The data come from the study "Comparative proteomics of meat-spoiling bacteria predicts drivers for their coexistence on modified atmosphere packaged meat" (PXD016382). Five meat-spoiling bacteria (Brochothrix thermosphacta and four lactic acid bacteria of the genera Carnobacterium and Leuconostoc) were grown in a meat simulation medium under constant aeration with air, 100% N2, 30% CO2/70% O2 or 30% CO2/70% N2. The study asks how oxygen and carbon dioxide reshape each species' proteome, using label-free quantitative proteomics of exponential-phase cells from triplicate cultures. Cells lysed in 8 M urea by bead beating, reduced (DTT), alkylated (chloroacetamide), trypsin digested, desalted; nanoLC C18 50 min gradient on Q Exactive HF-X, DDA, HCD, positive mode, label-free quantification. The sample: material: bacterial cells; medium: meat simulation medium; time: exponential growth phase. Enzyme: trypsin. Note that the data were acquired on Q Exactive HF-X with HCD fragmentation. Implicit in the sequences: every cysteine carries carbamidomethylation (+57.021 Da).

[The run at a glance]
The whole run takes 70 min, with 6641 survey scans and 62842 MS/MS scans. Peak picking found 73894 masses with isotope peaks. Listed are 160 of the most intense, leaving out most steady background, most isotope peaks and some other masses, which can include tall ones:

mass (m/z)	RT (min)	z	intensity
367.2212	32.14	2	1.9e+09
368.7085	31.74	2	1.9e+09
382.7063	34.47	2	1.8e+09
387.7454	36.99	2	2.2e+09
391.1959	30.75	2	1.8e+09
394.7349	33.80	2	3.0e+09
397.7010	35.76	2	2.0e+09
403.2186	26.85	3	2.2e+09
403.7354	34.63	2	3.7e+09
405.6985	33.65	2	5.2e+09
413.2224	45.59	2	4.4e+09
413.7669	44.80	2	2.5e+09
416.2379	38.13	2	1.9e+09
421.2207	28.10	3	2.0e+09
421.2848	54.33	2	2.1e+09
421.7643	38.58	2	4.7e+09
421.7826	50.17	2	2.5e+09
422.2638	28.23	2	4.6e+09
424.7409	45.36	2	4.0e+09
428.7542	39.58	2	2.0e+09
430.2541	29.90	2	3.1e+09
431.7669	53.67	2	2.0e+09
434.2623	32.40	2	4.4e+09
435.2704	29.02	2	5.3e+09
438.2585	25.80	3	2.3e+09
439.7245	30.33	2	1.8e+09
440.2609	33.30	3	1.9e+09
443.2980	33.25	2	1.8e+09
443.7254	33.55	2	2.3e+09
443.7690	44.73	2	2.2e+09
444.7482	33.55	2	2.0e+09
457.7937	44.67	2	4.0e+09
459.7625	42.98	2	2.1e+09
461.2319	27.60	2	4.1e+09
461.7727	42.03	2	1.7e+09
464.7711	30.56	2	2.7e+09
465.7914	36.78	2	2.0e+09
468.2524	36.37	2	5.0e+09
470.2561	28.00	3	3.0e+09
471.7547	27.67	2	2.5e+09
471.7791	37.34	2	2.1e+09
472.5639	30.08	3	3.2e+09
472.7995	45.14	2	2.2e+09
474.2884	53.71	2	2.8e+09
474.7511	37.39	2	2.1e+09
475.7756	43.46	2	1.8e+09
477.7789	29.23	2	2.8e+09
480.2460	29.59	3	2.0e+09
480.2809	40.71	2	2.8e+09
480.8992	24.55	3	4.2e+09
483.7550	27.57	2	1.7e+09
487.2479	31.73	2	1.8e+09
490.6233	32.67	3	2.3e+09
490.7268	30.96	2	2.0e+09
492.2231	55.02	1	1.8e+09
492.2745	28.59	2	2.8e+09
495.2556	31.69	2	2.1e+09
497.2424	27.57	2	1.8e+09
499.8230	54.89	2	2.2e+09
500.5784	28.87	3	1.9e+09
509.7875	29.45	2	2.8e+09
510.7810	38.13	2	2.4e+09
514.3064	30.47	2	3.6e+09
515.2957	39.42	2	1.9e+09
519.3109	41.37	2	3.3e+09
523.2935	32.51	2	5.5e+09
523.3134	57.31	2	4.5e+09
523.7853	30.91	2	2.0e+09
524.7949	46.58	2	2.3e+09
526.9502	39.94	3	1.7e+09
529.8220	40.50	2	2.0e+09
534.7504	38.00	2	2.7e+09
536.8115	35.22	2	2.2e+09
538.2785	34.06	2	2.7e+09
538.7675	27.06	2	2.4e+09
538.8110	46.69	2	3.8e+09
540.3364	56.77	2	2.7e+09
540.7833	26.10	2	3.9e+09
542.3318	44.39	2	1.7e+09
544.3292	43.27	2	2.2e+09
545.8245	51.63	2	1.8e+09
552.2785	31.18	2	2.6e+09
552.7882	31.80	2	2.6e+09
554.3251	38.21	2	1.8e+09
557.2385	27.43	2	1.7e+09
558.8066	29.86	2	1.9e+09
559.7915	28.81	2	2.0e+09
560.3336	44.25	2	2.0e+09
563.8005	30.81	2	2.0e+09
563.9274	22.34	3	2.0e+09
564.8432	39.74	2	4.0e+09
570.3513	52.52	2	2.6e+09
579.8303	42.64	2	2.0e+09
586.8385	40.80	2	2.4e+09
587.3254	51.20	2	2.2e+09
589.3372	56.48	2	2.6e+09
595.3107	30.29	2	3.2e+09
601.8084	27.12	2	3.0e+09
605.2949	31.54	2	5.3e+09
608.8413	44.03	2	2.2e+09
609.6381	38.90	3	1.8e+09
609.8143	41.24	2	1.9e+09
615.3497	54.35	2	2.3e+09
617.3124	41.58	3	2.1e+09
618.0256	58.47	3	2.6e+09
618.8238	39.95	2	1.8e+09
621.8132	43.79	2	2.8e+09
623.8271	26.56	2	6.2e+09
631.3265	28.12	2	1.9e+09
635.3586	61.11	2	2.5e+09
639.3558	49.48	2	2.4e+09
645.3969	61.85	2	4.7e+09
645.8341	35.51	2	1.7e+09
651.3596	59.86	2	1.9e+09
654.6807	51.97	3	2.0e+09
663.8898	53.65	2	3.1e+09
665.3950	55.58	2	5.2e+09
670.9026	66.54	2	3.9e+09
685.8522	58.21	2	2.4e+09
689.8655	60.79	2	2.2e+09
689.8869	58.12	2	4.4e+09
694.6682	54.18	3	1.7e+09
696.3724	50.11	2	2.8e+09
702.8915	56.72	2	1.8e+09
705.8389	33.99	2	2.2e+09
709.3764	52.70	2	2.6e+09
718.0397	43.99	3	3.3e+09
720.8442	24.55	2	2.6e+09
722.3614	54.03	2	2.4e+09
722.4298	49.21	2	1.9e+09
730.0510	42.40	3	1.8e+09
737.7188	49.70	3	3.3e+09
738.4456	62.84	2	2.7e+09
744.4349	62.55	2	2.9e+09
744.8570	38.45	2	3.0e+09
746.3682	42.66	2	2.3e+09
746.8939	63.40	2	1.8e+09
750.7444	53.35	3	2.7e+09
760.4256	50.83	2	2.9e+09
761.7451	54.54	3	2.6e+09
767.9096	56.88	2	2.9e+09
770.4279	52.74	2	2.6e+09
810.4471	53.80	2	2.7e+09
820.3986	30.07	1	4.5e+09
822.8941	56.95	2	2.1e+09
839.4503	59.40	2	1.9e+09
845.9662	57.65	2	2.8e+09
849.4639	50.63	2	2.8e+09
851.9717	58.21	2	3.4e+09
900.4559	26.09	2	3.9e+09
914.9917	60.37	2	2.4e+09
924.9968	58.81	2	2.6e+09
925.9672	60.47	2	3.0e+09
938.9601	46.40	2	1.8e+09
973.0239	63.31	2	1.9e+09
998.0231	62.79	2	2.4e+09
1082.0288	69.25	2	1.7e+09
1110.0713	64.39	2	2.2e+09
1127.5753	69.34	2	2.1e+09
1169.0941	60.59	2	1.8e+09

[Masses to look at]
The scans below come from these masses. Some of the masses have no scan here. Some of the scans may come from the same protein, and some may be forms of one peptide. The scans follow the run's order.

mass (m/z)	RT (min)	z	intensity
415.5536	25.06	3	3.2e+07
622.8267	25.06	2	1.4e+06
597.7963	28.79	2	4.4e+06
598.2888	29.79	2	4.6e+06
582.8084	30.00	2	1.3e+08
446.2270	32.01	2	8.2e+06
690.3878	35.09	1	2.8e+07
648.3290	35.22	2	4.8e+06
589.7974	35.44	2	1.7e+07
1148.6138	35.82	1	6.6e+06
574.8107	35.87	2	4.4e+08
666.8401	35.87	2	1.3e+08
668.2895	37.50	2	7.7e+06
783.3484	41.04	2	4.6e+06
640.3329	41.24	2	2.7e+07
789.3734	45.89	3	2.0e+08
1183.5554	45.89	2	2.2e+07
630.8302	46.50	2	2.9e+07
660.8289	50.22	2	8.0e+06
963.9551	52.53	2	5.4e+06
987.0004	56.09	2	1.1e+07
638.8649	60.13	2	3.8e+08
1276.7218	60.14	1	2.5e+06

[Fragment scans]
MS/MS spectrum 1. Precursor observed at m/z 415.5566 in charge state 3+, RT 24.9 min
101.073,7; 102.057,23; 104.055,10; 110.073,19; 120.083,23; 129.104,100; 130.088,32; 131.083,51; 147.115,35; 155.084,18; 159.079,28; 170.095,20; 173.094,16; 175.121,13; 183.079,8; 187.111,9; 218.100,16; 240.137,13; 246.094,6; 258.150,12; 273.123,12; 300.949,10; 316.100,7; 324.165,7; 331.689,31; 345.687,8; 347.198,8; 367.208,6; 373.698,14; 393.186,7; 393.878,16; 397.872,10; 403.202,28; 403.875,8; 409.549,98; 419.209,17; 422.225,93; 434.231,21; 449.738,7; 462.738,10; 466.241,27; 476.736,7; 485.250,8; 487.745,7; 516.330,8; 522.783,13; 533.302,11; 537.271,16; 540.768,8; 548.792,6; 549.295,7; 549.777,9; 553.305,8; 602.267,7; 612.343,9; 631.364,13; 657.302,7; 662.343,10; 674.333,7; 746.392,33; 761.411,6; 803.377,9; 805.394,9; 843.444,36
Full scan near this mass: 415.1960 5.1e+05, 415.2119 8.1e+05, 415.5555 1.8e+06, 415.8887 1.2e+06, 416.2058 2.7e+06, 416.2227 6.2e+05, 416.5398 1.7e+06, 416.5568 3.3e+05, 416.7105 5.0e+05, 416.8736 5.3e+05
What each peak is: 101.073 is imm(Q) | 102.057 is a1 | 110.073 is imm(H) | 120.083 is imm(F) | 129.104 is y1-H2O | 130.088 is y1-NH3 | 147.115 is y1 | 173.094 is a2 | 183.079 is b2-H2O | 258.150 is y2-NH3 | 345.687 is b6-H2O++ | 393.186 is y6-H2O++ | 403.202 is b7-H2O++ | 409.549 is precursor-H2O+++ | 466.241 is y7++ | 476.736 is b8-H2O++ | 522.783 is y8++ | 537.271 is y4 | 540.768 is b9-H2O++ | 549.295 is y9-H2O++ | 553.305 is b5-H2O | 657.302 is y5-NH3 | 674.333 is y5 | 803.377 is y6 | 805.394 is b7-H2O
Interpretation: EAIKEHDFQK
Conf.: 0.90

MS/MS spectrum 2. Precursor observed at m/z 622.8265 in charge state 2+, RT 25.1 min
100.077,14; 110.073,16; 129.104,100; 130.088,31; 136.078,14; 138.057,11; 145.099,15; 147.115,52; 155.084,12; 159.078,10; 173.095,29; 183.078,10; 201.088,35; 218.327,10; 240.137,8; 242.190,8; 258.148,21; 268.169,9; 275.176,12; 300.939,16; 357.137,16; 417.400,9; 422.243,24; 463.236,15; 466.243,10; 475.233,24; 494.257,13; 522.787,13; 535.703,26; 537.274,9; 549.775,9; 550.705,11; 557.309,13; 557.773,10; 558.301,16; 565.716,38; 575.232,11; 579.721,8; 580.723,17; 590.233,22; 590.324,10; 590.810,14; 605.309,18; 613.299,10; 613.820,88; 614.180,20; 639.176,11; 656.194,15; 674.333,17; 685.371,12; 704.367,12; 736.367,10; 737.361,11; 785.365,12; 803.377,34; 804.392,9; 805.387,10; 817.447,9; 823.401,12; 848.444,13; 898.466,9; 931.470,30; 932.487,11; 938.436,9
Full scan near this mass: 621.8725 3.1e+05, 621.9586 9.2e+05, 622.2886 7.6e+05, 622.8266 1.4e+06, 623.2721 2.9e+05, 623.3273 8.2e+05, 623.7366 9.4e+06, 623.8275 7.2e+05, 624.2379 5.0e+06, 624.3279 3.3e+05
The same neutral mass as scan 1, at another charge and at about the same time. Recurring here: scan 1's y1, y4, y5, y6, y7++ and y8++.
What each peak is: 110.073 is imm(H) | 129.104 is y1-H2O | 130.088 is y1-NH3 | 147.115 is y1 | 173.095 is a2 | 183.078 is b2-H2O | 201.088 is b2 | 242.190 is IK internal | 258.148 is y2-NH3 | 275.176 is y2 | 422.243 is y3 | 466.243 is y7++ | 522.787 is y8++ | 537.274 is y4 | 549.775 is b9++ | 558.301 is y9++ | 613.820 is precursor-H2O++ | 674.333 is y5 | 785.365 is y6-H2O | 803.377 is y6 | 805.387 is b7-H2O | 823.401 is b7 | 931.470 is y7
Interpretation: EAIKEHDFQK
Conf.: 0.99

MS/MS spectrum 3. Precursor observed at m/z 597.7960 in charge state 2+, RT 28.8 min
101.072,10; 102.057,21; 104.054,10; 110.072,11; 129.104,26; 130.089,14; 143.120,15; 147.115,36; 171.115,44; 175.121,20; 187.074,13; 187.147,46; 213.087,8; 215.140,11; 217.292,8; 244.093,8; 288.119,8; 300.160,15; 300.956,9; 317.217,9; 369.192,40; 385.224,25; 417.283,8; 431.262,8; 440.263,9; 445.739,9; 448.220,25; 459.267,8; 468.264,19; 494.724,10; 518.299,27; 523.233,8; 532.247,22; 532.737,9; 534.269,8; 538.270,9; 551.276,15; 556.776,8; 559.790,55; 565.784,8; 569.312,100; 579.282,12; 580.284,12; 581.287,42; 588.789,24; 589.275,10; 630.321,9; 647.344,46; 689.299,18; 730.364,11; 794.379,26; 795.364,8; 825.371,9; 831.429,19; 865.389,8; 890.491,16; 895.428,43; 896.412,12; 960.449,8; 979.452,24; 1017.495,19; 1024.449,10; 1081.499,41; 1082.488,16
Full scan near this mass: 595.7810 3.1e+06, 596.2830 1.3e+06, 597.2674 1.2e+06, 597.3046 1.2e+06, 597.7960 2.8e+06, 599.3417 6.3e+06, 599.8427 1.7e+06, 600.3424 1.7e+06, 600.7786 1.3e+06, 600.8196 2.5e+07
What each peak is: 102.057 is imm(E) | 104.054 is imm(M) | 129.104 is y1-H2O | 130.089 is y1-NH3 | 143.120 is a2 | 147.115 is y1 | 171.115 is b2 | 300.160 is b3 | 317.217 is y3 | 431.262 is y4 | 448.220 is y8++ | 518.299 is y5 | 532.247 is y10-H2O++ | 532.737 is y10-NH3++ | 588.789 is precursor-H2O++ | 589.275 is precursor-NH3++ | 630.321 is y6-NH3 | 647.344 is y6 | 794.379 is y7 | 831.429 is y8-CH4SO | 895.428 is y8 | 1017.495 is y10-CH4SO | 1081.499 is y10
Interpretation: LGETM(ox)ESNGLK
Conf.: 0.99

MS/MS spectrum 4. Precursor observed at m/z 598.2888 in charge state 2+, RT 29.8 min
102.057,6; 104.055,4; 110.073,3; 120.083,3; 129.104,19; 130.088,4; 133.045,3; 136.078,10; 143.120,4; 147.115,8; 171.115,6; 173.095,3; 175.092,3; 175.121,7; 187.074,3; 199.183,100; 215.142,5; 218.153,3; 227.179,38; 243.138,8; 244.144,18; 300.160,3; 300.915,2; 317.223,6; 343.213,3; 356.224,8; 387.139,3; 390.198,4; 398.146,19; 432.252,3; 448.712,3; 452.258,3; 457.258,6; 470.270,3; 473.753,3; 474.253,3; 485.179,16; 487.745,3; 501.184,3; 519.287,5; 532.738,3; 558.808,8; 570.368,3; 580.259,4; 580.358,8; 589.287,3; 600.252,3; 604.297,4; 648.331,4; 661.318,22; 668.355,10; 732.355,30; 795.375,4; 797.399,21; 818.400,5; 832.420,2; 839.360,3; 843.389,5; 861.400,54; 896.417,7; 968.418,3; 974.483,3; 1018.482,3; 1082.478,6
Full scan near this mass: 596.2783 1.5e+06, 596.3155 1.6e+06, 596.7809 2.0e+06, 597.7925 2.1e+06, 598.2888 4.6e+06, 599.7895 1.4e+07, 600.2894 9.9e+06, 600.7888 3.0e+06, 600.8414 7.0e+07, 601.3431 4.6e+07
Relative to scan 3, the neutral mass is about 0.99 Da heavier. The peaks in common include scan 3's b2, b3, y1 and y3. Shifted by that mass, divided by the ion's charge: scan 3's y4 to 432.252, y5 to 519.287, y6 to 648.331, y8 to 896.417, y8++ to 448.712.
What each peak is: 102.057 is imm(E) | 104.055 is imm(M) | 129.104 is y1-H2O | 130.088 is y1-NH3 | 143.120 is a2 | 147.115 is y1 | 171.115 is b2 | 300.160 is b3 | 317.223 is y3 | 432.252 is y4 | 448.712 is y8++ | 519.287 is y5 | 532.738 is y10-H2O++ | 589.287 is precursor-H2O++ | 648.331 is y6 | 832.420 is y8-CH4SO | 896.417 is y8 | 1018.482 is y10-CH4SO | 1082.478 is y10
Interpretation: LGETM(ox)ESN(deam)GLK
Conf.: 0.90

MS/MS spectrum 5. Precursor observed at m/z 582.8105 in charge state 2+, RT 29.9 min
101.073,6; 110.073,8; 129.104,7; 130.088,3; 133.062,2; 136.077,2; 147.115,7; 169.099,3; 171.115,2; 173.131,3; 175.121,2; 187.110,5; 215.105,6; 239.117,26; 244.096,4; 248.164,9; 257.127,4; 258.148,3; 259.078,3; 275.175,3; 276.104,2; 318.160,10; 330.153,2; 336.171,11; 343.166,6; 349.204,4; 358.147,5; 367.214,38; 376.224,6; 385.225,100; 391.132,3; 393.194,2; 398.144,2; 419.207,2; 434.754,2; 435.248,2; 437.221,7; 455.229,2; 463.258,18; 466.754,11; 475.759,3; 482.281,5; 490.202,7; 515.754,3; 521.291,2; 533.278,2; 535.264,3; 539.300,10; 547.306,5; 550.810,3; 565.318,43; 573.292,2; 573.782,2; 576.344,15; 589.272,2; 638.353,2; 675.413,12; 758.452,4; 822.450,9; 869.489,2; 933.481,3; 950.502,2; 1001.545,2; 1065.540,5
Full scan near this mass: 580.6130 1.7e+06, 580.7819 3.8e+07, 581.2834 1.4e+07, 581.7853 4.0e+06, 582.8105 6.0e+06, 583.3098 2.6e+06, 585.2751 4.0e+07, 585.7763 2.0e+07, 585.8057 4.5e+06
What each peak is: 101.073 is imm(Q) | 129.104 is y1-H2O | 130.088 is y1-NH3 | 147.115 is y1 | 187.110 is a2 | 215.105 is b2 | 258.148 is y2-NH3 | 275.175 is y2 | 343.166 is b3 | 376.224 is y3 | 391.132 is DQM(ox) internal | 463.258 is y4 | 466.754 is y8-H2O++ | 475.759 is y8++ | 490.202 is b4 | 533.278 is y9++ | 550.810 is precursor-CH4SO++ | 576.344 is y5 | 589.272 is b5 | 675.413 is y6 | 758.452 is y7-CH4SO | 822.450 is y7 | 933.481 is y8-NH3 | 950.502 is y8 | 1001.545 is y9-CH4SO | 1065.540 is y9
Interpretation: VDQM(ox)VLSTQK
Conf.: 0.99

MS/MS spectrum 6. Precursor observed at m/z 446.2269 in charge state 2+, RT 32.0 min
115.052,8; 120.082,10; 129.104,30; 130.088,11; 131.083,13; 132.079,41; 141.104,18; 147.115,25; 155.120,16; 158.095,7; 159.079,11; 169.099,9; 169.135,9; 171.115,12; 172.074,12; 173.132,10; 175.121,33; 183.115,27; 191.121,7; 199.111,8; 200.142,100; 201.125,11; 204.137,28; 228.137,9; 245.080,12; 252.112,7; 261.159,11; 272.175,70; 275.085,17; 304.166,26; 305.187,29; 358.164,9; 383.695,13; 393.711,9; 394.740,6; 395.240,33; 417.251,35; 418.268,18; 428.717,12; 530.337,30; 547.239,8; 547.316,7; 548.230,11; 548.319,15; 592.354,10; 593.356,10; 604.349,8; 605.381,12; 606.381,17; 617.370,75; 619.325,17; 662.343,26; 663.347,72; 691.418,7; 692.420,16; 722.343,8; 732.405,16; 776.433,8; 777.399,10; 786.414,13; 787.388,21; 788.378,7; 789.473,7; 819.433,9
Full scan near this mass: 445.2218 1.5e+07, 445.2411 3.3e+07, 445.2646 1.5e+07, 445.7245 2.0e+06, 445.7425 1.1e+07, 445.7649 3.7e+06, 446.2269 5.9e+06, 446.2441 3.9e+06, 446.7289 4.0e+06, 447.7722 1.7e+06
What each peak is: 158.095 is y1-NH3 | 175.121 is y1 | 275.085 is b2 | 304.166 is y2 | 417.251 is y3 | 530.337 is y4 | 617.370 is y5 | 777.399 is y6
Interpretation: NCSLIER
Conf.: 0.99

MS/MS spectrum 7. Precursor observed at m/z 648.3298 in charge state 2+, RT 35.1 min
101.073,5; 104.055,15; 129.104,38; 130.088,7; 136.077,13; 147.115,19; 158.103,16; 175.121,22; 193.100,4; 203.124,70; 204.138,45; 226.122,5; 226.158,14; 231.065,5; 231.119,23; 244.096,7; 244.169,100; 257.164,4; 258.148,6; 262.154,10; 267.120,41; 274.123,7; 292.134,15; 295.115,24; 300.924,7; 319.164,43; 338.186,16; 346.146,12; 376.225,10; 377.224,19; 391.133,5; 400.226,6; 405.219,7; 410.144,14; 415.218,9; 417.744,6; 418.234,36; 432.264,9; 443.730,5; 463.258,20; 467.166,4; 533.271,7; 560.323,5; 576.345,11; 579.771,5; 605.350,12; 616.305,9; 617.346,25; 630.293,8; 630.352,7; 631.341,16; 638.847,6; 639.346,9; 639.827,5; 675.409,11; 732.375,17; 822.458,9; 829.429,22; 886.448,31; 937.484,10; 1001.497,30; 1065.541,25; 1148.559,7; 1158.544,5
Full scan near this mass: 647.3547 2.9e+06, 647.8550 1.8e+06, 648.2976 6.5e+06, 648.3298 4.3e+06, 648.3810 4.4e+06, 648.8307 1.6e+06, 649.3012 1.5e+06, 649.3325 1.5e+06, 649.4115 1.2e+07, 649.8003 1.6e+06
Against scan 5, the neutral mass is about 131.04 Da heavier. Shared peaks include that scan's y1, y3, y4, y5, y6, y7, y9 and y9++. Moved by the same mass: that scan's b2 to 346.146 (b3 here).
What each peak is: 101.073 is imm(Q) | 104.055 is imm(M) | 129.104 is y1-H2O | 130.088 is y1-NH3 | 147.115 is y1 | 203.124 is a2 | 231.119 is b2 | 257.164 is y2-H2O | 258.148 is y2-NH3 | 346.146 is b3 | 376.225 is y3 | 391.133 is DQM(ox) internal | 463.258 is y4 | 533.271 is y9++ | 576.345 is y5 | 639.827 is precursor-NH3++ | 675.409 is y6 | 822.458 is y7 | 1065.541 is y9
Interpretation: MVDQM(ox)VLSTQK
Conf.: 0.99

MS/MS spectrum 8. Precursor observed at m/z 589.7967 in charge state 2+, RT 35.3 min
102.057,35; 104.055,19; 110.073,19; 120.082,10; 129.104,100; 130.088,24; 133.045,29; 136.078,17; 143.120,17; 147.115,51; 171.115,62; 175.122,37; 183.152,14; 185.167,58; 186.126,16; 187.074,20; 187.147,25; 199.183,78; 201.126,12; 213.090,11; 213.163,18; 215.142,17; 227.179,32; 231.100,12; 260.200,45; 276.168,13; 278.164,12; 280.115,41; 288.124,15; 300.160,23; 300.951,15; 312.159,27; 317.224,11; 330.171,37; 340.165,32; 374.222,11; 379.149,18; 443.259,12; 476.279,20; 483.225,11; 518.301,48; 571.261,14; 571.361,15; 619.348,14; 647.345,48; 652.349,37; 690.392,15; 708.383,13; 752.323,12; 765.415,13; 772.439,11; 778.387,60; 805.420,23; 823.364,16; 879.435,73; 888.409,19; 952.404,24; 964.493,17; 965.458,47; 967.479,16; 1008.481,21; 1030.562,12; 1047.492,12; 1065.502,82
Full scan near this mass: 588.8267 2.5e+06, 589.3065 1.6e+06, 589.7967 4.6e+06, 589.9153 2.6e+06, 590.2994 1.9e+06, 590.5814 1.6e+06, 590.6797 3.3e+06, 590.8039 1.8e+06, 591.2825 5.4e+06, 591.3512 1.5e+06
Against scan 3, the neutral mass is about 16.00 Da lighter. The peaks in common include that scan's b2, b3, y1, y3, y5 and y6. Shifted by that mass: scan 3's y7 to 778.387, y8 to 879.435, y10 to 1065.502.
What each peak is: 102.057 is imm(E) | 104.055 is imm(M) | 129.104 is y1-H2O | 130.088 is y1-NH3 | 143.120 is a2 | 147.115 is y1 | 171.115 is b2 | 260.200 is y2 | 288.124 is GET internal | 300.160 is b3 | 317.224 is y3 | 518.301 is y5 | 647.345 is y6 | 778.387 is y7 | 879.435 is y8 | 1008.481 is y9 | 1047.492 is y10-H2O | 1065.502 is y10
Interpretation: LGETMESNGLK
Conf.: 0.99

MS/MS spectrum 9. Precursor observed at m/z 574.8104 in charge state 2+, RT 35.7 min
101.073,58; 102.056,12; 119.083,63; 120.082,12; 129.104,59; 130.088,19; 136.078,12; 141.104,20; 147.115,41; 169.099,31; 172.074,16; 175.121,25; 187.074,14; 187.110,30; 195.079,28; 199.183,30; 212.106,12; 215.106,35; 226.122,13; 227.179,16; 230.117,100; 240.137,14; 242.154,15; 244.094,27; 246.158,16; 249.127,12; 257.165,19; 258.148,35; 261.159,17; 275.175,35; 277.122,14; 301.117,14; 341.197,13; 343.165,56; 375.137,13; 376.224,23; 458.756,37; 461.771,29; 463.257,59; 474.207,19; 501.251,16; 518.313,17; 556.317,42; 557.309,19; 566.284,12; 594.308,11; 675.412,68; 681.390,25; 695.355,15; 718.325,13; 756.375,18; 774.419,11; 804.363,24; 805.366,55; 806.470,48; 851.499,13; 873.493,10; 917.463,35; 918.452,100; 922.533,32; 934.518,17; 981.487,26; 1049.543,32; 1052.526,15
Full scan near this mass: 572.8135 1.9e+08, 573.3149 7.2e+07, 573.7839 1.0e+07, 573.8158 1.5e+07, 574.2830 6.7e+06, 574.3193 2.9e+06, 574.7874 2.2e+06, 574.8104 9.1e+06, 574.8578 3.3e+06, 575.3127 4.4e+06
Compared with scan 5, the neutral mass is about 16.00 Da lighter. Recurring here: that scan's b2, b3, y1, y2, y3, y4 and y6. Moved by the same mass: that scan's b4 to 474.207, y8 to 934.518, y9 to 1049.543.
What each peak is: 101.073 is imm(Q) | 129.104 is y1-H2O | 130.088 is y1-NH3 | 147.115 is y1 | 187.110 is a2 | 215.106 is b2 | 257.165 is y2-H2O | 258.148 is y2-NH3 | 275.175 is y2 | 343.165 is b3 | 375.137 is DQM internal | 376.224 is y3 | 458.756 is y8-H2O++ | 463.257 is y4 | 474.207 is b4 | 675.412 is y6 | 756.375 is b7-NH3 | 934.518 is y8 | 1049.543 is y9
Interpretation: VDQMVLSTQK
Conf.: 0.99

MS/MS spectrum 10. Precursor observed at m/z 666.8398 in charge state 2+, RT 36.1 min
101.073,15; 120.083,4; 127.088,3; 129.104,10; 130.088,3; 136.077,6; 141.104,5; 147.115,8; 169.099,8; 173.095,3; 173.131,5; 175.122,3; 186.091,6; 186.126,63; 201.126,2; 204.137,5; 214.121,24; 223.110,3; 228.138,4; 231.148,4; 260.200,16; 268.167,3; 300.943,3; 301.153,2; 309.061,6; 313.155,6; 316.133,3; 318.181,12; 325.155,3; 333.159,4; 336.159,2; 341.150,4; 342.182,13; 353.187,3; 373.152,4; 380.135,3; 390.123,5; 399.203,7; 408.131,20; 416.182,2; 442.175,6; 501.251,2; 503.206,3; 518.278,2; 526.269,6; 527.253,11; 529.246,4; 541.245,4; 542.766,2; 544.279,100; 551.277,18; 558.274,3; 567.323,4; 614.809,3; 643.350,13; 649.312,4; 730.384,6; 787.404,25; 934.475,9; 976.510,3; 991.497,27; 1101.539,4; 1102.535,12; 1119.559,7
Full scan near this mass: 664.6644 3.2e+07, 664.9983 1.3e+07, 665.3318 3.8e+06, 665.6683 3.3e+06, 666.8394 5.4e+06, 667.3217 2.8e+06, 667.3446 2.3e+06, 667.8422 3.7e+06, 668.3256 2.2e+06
What each peak is: 101.073 is imm(Q) | 120.083 is imm(F) | 129.104 is y1-H2O | 130.088 is y1-NH3 | 147.115 is y1 | 186.091 is QG internal | 186.126 is a2 | 204.137 is y2 | 214.121 is b2 | 228.138 is VQ internal | 301.153 is y3-NH3 | 318.181 is y3 | 325.155 is b3-NH3 | 333.159 is QGF internal | 341.150 is PEN internal | 342.182 is b3 | 399.203 is b4 | 526.269 is y5-H2O | 527.253 is y5-NH3 | 529.246 is b5-NH3 | 544.279 is y5 | 551.277 is y11-H2O++ | 643.350 is y6 | 730.384 is y7 | 787.404 is y8 | 934.475 is y9 | 991.497 is y10 | 1101.539 is y11-H2O | 1102.535 is y11-NH3 | 1119.559 is y11
Interpretation: NVQGFGSVPENGK
Conf.: 0.99

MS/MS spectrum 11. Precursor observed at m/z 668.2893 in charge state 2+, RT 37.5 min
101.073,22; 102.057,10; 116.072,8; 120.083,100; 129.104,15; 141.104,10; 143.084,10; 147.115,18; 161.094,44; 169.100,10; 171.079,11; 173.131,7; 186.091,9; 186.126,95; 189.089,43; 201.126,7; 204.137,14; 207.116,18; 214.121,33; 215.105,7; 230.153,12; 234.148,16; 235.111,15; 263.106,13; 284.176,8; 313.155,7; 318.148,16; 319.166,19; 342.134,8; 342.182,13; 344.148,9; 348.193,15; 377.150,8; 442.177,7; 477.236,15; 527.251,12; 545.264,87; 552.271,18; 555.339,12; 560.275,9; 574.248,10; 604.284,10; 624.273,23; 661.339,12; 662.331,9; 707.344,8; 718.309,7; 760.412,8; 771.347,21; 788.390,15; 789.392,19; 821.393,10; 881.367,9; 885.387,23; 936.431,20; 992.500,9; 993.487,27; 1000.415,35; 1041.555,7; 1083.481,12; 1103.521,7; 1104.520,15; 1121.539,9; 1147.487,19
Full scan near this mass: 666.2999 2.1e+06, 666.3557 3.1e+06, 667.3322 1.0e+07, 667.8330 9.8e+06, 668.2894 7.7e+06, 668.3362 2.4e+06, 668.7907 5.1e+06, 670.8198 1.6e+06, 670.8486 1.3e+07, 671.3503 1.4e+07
What each peak is: none made
Interpretation: not identified

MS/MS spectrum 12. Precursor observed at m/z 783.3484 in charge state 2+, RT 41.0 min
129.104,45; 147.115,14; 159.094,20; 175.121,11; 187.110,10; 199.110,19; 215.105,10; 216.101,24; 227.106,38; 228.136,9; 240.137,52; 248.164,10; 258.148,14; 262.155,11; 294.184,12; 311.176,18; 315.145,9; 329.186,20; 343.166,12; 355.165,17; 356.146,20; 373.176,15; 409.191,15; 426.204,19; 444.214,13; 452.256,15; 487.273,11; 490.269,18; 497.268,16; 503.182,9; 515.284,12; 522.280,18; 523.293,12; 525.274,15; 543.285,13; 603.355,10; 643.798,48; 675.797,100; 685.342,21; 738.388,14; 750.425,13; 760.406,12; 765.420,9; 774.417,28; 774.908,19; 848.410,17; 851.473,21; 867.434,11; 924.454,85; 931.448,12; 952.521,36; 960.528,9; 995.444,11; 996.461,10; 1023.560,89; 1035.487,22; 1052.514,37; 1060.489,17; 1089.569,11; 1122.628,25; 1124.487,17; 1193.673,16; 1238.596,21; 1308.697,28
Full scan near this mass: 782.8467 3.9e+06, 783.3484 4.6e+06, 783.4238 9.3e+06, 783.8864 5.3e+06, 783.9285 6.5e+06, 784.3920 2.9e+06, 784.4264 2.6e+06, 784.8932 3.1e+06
What each peak is: 175.121 is y1 | 187.110 is a2 | 215.105 is b2 | 262.155 is y2 | 409.191 is y3 | 522.280 is y4 | 685.342 is y5 | 848.410 is y6
Interpretation: VDDEQMYYLM(ox)SR
Conf.: 0.90
Likely co-fragmented peptide: EKDAVATTFLNQTK/2 at m/z 783.43, with 147.115 is y1 | 248.164 is y2 | 258.148 is b2 | 373.176 is b3 | 444.214 is b4 | 490.269 is y4 | 543.285 is b5 | 603.355 is y5 | 750.425 is y6 | 851.473 is y7 | 952.521 is y8 | 1023.560 is y9 | 1122.628 is y10 | 1193.673 is y11 | 1308.697 is y12

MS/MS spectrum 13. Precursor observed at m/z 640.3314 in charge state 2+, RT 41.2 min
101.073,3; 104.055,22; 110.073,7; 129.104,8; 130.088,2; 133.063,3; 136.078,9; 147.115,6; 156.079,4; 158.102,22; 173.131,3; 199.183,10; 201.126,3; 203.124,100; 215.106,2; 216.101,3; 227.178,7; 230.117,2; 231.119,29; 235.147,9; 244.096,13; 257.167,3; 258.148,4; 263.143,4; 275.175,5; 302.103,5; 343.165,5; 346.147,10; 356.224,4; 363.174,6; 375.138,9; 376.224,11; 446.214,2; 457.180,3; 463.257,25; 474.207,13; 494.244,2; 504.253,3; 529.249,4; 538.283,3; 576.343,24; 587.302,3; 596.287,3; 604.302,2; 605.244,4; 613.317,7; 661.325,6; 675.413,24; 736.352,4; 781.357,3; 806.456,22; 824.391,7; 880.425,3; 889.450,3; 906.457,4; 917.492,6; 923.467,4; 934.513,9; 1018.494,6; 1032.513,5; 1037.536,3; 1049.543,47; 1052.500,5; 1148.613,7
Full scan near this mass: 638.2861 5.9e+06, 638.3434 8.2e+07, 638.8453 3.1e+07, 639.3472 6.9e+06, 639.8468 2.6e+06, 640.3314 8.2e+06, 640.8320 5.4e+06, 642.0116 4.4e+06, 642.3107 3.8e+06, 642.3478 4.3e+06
Relative to scan 7, this peptide measures about 16.00 Da lighter. The peaks in common include that scan's b2, b3, y1, y3, y4, y5 and y6. Shifted by that mass: scan 7's y7 to 806.456, y9 to 1049.543.
What each peak is: 101.073 is imm(Q) | 104.055 is imm(M) | 129.104 is y1-H2O | 130.088 is y1-NH3 | 147.115 is y1 | 173.131 is LS-CO internal | 201.126 is LS internal | 203.124 is a2 | 215.106 is VD internal | 216.101 is DQ-CO internal | 230.117 is TQ internal | 231.119 is b2 | 244.096 is DQ internal | 258.148 is y2-NH3 | 275.175 is y2 | 343.165 is VDQ internal | 346.147 is b3 | 375.138 is DQM internal | 376.224 is y3 | 446.214 is a4 | 457.180 is b4-NH3 | 463.257 is y4 | 474.207 is b4 | 576.343 is y5 | 605.244 is b5 | 675.413 is y6 | 806.456 is y7 | 917.492 is y8-NH3 | 934.513 is y8 | 1032.513 is y9-NH3 | 1049.543 is y9 | 1148.613 is y10
Interpretation: MVDQMVLSTQK
Conf.: 0.99
Likely co-fragmented peptide: IIEVYGPESSGK/2 at m/z 639.84, with 227.178 is b2 | 356.224 is b3 | 604.302 is y6 | 661.325 is y7 | 824.391 is y8 | 1052.500 is y10

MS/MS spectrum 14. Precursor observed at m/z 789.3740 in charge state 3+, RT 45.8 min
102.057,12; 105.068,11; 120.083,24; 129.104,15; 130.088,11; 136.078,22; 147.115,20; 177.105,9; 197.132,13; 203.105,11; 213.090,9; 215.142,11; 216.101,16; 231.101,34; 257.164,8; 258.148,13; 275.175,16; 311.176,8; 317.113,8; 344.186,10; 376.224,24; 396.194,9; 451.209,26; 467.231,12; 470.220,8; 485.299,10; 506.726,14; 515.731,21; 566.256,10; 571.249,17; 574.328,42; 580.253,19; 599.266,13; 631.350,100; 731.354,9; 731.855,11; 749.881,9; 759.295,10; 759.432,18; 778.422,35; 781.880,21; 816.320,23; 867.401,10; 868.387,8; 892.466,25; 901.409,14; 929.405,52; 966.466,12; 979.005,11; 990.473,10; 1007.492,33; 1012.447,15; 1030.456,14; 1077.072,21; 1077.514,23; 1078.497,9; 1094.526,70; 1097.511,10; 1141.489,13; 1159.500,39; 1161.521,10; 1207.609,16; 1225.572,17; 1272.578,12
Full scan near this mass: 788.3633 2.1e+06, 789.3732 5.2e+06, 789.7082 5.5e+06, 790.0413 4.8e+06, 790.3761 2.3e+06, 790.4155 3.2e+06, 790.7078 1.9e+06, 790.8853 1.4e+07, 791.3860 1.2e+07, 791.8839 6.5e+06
What each peak is: 102.057 is imm(E) | 120.083 is imm(F) | 129.104 is y1-H2O | 130.088 is y1-NH3 | 147.115 is y1 | 177.105 is a2 | 197.132 is IT-H2O internal | 203.105 is TT internal | 213.090 is TE-H2O internal | 215.142 is IT internal | 231.101 is TE internal | 257.164 is y2-H2O | 258.148 is y2-NH3 | 275.175 is y2 | 317.113 is SDN internal | 344.186 is ITE internal | 376.224 is y3 | 470.220 is b4 | 506.726 is b9-H2O++ | 515.731 is b9++ | 571.249 is b10-H2O++ | 574.328 is y5 | 580.253 is b10++ | 599.266 is b5 | 631.350 is y6 | 759.295 is b6 | 778.422 is y7 | 816.320 is b7 | 868.387 is b15++ | 892.466 is y8 | 901.409 is a8 | 929.405 is b8 | 990.473 is y9-NH3 | 1007.492 is y9 | 1012.447 is b9-H2O | 1030.456 is b9 | 1094.526 is y10 | 1141.489 is b10-H2O | 1159.500 is b10 | 1207.609 is y11 | 1272.578 is b11
Interpretation: GFQHECGITELSDNFGPTTQK
Conf.: 0.99

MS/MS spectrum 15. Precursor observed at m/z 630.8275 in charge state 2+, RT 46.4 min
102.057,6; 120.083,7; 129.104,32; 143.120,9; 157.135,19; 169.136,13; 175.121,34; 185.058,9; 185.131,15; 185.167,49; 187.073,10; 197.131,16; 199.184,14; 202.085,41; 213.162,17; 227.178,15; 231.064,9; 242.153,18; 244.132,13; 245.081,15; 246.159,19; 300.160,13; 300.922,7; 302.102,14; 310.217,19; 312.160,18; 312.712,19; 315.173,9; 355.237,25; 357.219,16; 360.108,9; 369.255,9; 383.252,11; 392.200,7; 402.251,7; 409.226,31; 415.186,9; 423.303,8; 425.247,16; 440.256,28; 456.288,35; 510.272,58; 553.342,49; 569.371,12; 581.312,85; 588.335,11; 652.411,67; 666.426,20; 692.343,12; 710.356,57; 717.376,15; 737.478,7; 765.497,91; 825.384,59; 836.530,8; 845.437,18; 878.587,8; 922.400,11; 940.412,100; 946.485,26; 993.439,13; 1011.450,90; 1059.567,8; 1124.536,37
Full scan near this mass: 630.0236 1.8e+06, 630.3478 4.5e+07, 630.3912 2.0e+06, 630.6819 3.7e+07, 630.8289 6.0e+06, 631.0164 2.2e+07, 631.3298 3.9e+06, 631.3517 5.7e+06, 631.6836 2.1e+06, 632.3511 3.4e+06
What each peak is: 102.057 is imm(E) | 175.121 is y1 | 185.058 is b2-NH3 | 202.085 is b2 | 315.173 is b3 | 402.251 is y3 | 588.335 is y4 | 717.376 is y5 | 845.437 is y6 | 946.485 is y7 | 1059.567 is y8
Interpretation: SNLTQEWLNR
Conf.: 0.90

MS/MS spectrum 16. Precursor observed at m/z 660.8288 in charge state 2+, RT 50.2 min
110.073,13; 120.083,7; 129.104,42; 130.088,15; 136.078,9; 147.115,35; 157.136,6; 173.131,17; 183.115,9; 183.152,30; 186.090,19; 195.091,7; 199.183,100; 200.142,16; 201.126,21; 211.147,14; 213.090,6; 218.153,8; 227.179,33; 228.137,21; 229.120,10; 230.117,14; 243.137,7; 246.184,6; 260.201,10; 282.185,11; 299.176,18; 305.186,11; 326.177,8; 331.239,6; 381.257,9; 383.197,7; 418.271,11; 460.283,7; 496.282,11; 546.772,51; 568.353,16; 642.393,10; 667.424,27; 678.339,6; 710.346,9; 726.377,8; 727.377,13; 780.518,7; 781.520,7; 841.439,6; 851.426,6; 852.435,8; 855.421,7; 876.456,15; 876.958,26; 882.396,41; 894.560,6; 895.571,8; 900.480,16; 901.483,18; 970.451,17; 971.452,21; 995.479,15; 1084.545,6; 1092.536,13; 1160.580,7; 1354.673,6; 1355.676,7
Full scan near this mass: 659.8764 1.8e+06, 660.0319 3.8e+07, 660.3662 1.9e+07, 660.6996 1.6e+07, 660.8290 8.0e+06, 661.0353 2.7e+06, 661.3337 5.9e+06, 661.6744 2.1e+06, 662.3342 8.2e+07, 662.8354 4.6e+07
What each peak is: 120.083 is imm(F) | 129.104 is y1-H2O | 130.088 is y1-NH3 | 147.115 is y1 | 200.142 is y2-H2O | 201.126 is a2 | 218.153 is y2 | 229.120 is b2 | 326.177 is b3 | 383.197 is DPLG internal | 496.282 is b5 | 546.772 is y10++ | 710.346 is y6 | 882.396 is y8 | 995.479 is y9 | 1092.536 is y10
Interpretation: LDPLGDFSEEAK
Conf.: 0.99

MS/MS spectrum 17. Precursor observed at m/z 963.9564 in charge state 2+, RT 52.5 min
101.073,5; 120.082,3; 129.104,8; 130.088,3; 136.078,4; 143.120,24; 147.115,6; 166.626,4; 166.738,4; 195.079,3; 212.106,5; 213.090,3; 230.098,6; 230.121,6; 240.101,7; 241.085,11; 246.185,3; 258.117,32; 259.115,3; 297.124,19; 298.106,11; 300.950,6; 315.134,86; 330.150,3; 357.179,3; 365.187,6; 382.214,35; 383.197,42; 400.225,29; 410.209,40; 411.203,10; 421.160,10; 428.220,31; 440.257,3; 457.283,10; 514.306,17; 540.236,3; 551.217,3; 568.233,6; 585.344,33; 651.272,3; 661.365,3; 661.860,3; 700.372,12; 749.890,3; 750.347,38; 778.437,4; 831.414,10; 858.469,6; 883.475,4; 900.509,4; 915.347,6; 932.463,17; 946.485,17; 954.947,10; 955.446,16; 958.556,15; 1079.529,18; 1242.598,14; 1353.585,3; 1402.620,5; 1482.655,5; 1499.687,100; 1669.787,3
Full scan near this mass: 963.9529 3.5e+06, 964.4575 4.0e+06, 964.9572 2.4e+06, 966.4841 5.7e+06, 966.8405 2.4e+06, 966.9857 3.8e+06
What each peak is: 101.073 is a1 | 120.082 is imm(F) | 129.104 is y1-H2O | 130.088 is y1-NH3 | 136.078 is imm(Y) | 147.115 is y1 | 212.106 is PN internal | 240.101 is b2-H2O | 241.085 is b2-NH3 | 246.185 is y2 | 297.124 is b3-H2O | 298.106 is b3-NH3 | 315.134 is b3 | 400.225 is a4 | 410.209 is b4-H2O | 421.160 is PCY internal | 428.220 is b4 | 440.257 is y4-NH3 | 457.283 is y4 | 514.306 is y5 | 568.233 is PCYF internal | 585.344 is y6 | 700.372 is y7 | 750.347 is y13++ | 831.414 is y8 | 932.463 is y9 | 954.947 is precursor-H2O++ | 955.446 is precursor-NH3++ | 1079.529 is y10 | 1242.598 is y11 | 1402.620 is y12 | 1482.655 is y13-NH3 | 1499.687 is y13 | 1669.787 is y15
Interpretation: QEGIPCYFTMDAGPNVK
Conf.: 0.99

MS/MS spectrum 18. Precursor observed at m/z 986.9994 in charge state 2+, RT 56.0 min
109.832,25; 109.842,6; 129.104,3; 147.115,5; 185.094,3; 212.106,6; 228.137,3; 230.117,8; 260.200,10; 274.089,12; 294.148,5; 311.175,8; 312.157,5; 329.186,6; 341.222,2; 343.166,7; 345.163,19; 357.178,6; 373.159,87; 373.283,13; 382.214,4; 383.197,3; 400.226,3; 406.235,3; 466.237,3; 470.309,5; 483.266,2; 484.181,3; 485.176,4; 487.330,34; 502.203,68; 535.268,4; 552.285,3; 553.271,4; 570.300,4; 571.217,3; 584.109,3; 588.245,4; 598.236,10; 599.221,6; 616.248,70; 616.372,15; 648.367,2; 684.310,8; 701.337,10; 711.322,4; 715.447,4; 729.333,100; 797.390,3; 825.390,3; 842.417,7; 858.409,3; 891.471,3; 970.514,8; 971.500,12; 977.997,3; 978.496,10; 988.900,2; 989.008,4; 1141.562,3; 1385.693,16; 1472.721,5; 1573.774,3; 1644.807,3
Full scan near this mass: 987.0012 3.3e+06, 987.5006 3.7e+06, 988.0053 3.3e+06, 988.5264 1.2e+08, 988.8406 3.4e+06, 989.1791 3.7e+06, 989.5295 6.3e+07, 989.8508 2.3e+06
What each peak is: 129.104 is y1-H2O | 147.115 is y1 | 212.106 is b2-H2O | 230.117 is b2 | 311.175 is b3-H2O | 312.157 is b3-NH3 | 329.186 is b3 | 382.214 is b4-H2O | 383.197 is b4-NH3 | 400.226 is b4 | 406.235 is y4 | 483.266 is b5-H2O | 570.300 is b6-H2O | 648.367 is y6 | 891.471 is y8 | 977.997 is precursor-H2O++ | 978.496 is y9 | 1141.562 is y10 | 1385.693 is y12 | 1472.721 is y13 | 1573.774 is y14 | 1644.807 is y15
Interpretation: QTVATSPFYSGWLESTAK
Conf.: 0.90

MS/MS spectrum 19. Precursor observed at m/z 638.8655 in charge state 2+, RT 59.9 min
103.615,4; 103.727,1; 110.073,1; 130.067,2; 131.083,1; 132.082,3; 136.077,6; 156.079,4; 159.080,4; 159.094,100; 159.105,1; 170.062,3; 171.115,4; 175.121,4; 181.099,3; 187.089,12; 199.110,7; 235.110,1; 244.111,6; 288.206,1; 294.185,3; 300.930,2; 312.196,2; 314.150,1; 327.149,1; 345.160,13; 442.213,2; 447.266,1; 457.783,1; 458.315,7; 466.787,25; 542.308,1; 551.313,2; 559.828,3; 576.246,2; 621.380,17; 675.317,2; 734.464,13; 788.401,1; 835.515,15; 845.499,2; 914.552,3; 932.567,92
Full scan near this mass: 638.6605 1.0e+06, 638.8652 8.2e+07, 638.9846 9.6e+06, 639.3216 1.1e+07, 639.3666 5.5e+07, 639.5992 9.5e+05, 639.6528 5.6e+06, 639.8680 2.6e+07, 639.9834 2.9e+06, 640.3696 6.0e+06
What each peak is: 131.083 is a2 | 136.077 is imm(Y) | 159.080 is b2 | 159.094 is imm(W) | 171.115 is GL internal | 175.121 is y1 | 181.099 is PT-H2O internal | 199.110 is PT internal | 244.111 is GW internal | 288.206 is y2 | 294.185 is PTI-H2O internal | 312.196 is PTI internal | 327.149 is b3-H2O | 345.160 is b3 | 442.213 is b4 | 447.266 is IYGL internal | 457.783 is y8-H2O++ | 458.315 is y4 | 466.787 is y8++ | 551.313 is y9-NH3++ | 559.828 is y9++ | 621.380 is y5 | 734.464 is y6 | 835.515 is y7 | 914.552 is y8-H2O | 932.567 is y8
Interpretation: TGWPTIYGLIR
Conf.: 0.99

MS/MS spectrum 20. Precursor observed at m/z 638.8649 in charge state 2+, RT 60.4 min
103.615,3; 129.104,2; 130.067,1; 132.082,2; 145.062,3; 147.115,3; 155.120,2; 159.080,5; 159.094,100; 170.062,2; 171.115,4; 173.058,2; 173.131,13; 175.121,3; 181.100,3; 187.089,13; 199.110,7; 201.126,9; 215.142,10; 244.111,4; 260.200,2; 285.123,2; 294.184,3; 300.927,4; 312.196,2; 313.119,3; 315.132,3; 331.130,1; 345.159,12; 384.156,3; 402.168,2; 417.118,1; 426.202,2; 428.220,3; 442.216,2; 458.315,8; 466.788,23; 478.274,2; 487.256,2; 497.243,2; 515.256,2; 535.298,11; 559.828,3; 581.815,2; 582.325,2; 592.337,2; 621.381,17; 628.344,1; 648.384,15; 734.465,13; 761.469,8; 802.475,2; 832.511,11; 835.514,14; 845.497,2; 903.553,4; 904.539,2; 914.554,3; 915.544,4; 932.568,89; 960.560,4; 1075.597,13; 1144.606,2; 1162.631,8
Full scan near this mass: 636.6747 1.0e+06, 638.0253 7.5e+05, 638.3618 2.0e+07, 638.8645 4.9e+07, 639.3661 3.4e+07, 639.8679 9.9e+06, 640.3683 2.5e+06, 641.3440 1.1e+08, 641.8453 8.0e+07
Same precursor as scan 19 and at about the same time. Recurring here: that scan's y1, y4, y5, y6, y7, y8, y8++ and y9++.
What each peak is: 159.080 is b2 | 159.094 is imm(W) | 171.115 is GL internal | 175.121 is y1 | 181.100 is PT-H2O internal | 199.110 is PT internal | 215.142 is TI internal | 244.111 is GW internal | 294.184 is PTI-H2O internal | 312.196 is PTI internal | 345.159 is b3 | 442.216 is b4 | 458.315 is y4 | 466.788 is y8++ | 559.828 is y9++ | 621.381 is y5 | 734.465 is y6 | 835.514 is y7 | 914.554 is y8-H2O | 915.544 is y8-NH3 | 932.568 is y8
Interpretation: TGWPTIYGLIR
Conf.: 0.99

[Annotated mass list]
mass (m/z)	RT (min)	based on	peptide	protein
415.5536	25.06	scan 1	EAIKEHDFQK	mvaD
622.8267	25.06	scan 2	EAIKEHDFQK	mvaD
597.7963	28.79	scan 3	LGETM(ox)ESNGLK	mvaD
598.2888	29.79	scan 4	LGETM(ox)ESN(deam)GLK	mvaD
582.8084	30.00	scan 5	VDQM(ox)VLSTQK	Uncharacterized protein (A0A1Z5AWX6)
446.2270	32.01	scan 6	NCSLIER	MarR family transcriptional regulator (A0AAW9JWX5)
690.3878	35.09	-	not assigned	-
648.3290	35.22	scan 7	MVDQM(ox)VLSTQK	Uncharacterized protein (A0A1Z5AWX6)
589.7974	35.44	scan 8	LGETMESNGLK	mvaD
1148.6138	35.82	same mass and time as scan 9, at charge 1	VDQMVLSTQK	Uncharacterized protein (A0A1Z5AWX6)
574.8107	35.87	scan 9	VDQMVLSTQK	Uncharacterized protein (A0A1Z5AWX6)
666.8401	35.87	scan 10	NVQGFGSVPENGK	Uncharacterized protein (A0A1Z5AWX6)
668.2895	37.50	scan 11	not assigned	-
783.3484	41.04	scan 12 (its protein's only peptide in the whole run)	VDDEQMYYLM(ox)SR	sufD (rests on one peptide)
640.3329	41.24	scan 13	MVDQMVLSTQK	Uncharacterized protein (A0A1Z5AWX6)
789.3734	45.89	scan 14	GFQHECGITELSDNFGPTTQK	Uncharacterized protein (A0A1Z5AWX6)
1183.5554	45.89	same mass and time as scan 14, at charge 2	GFQHECGITELSDNFGPTTQK	Uncharacterized protein (A0A1Z5AWX6)
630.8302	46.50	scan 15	SNLTQEWLNR	MarR family transcriptional regulator (A0AAW9JWX5)
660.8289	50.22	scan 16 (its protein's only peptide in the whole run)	LDPLGDFSEEAK	Tetratricopeptide repeat protein (A0AAW9K3E3) (rests on one peptide)
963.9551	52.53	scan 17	QEGIPCYFTMDAGPNVK	mvaD
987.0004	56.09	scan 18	QTVATSPFYSGWLESTAK	mvaD
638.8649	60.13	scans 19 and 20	TGWPTIYGLIR	Uncharacterized protein (A0A1Z5AWX6)
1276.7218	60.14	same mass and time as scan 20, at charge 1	TGWPTIYGLIR	Uncharacterized protein (A0A1Z5AWX6)

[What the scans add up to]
- Scans 1, 2, 3, 4, 8, 17 and 18: 4 peptides of diphosphomevalonate decarboxylase (mvaD, A0AAW9K9M8). These scans cover residues 197-214, 221-241 and 272-288 of its 329 residues.
- Scans 5, 7, 9, 10, 13, 14, 19 and 20: 5 peptides of Uncharacterized protein (BN424_mp0033, A0A1Z5AWX6). These scans cover residues 1-11 and 19-63 of its 71 residues.
- Scans 6 and 15: 2 peptides of MarR family transcriptional regulator (RAK27_14175, A0AAW9JWX5). These scans cover residues 2-11 and 78-84 of its 122 residues.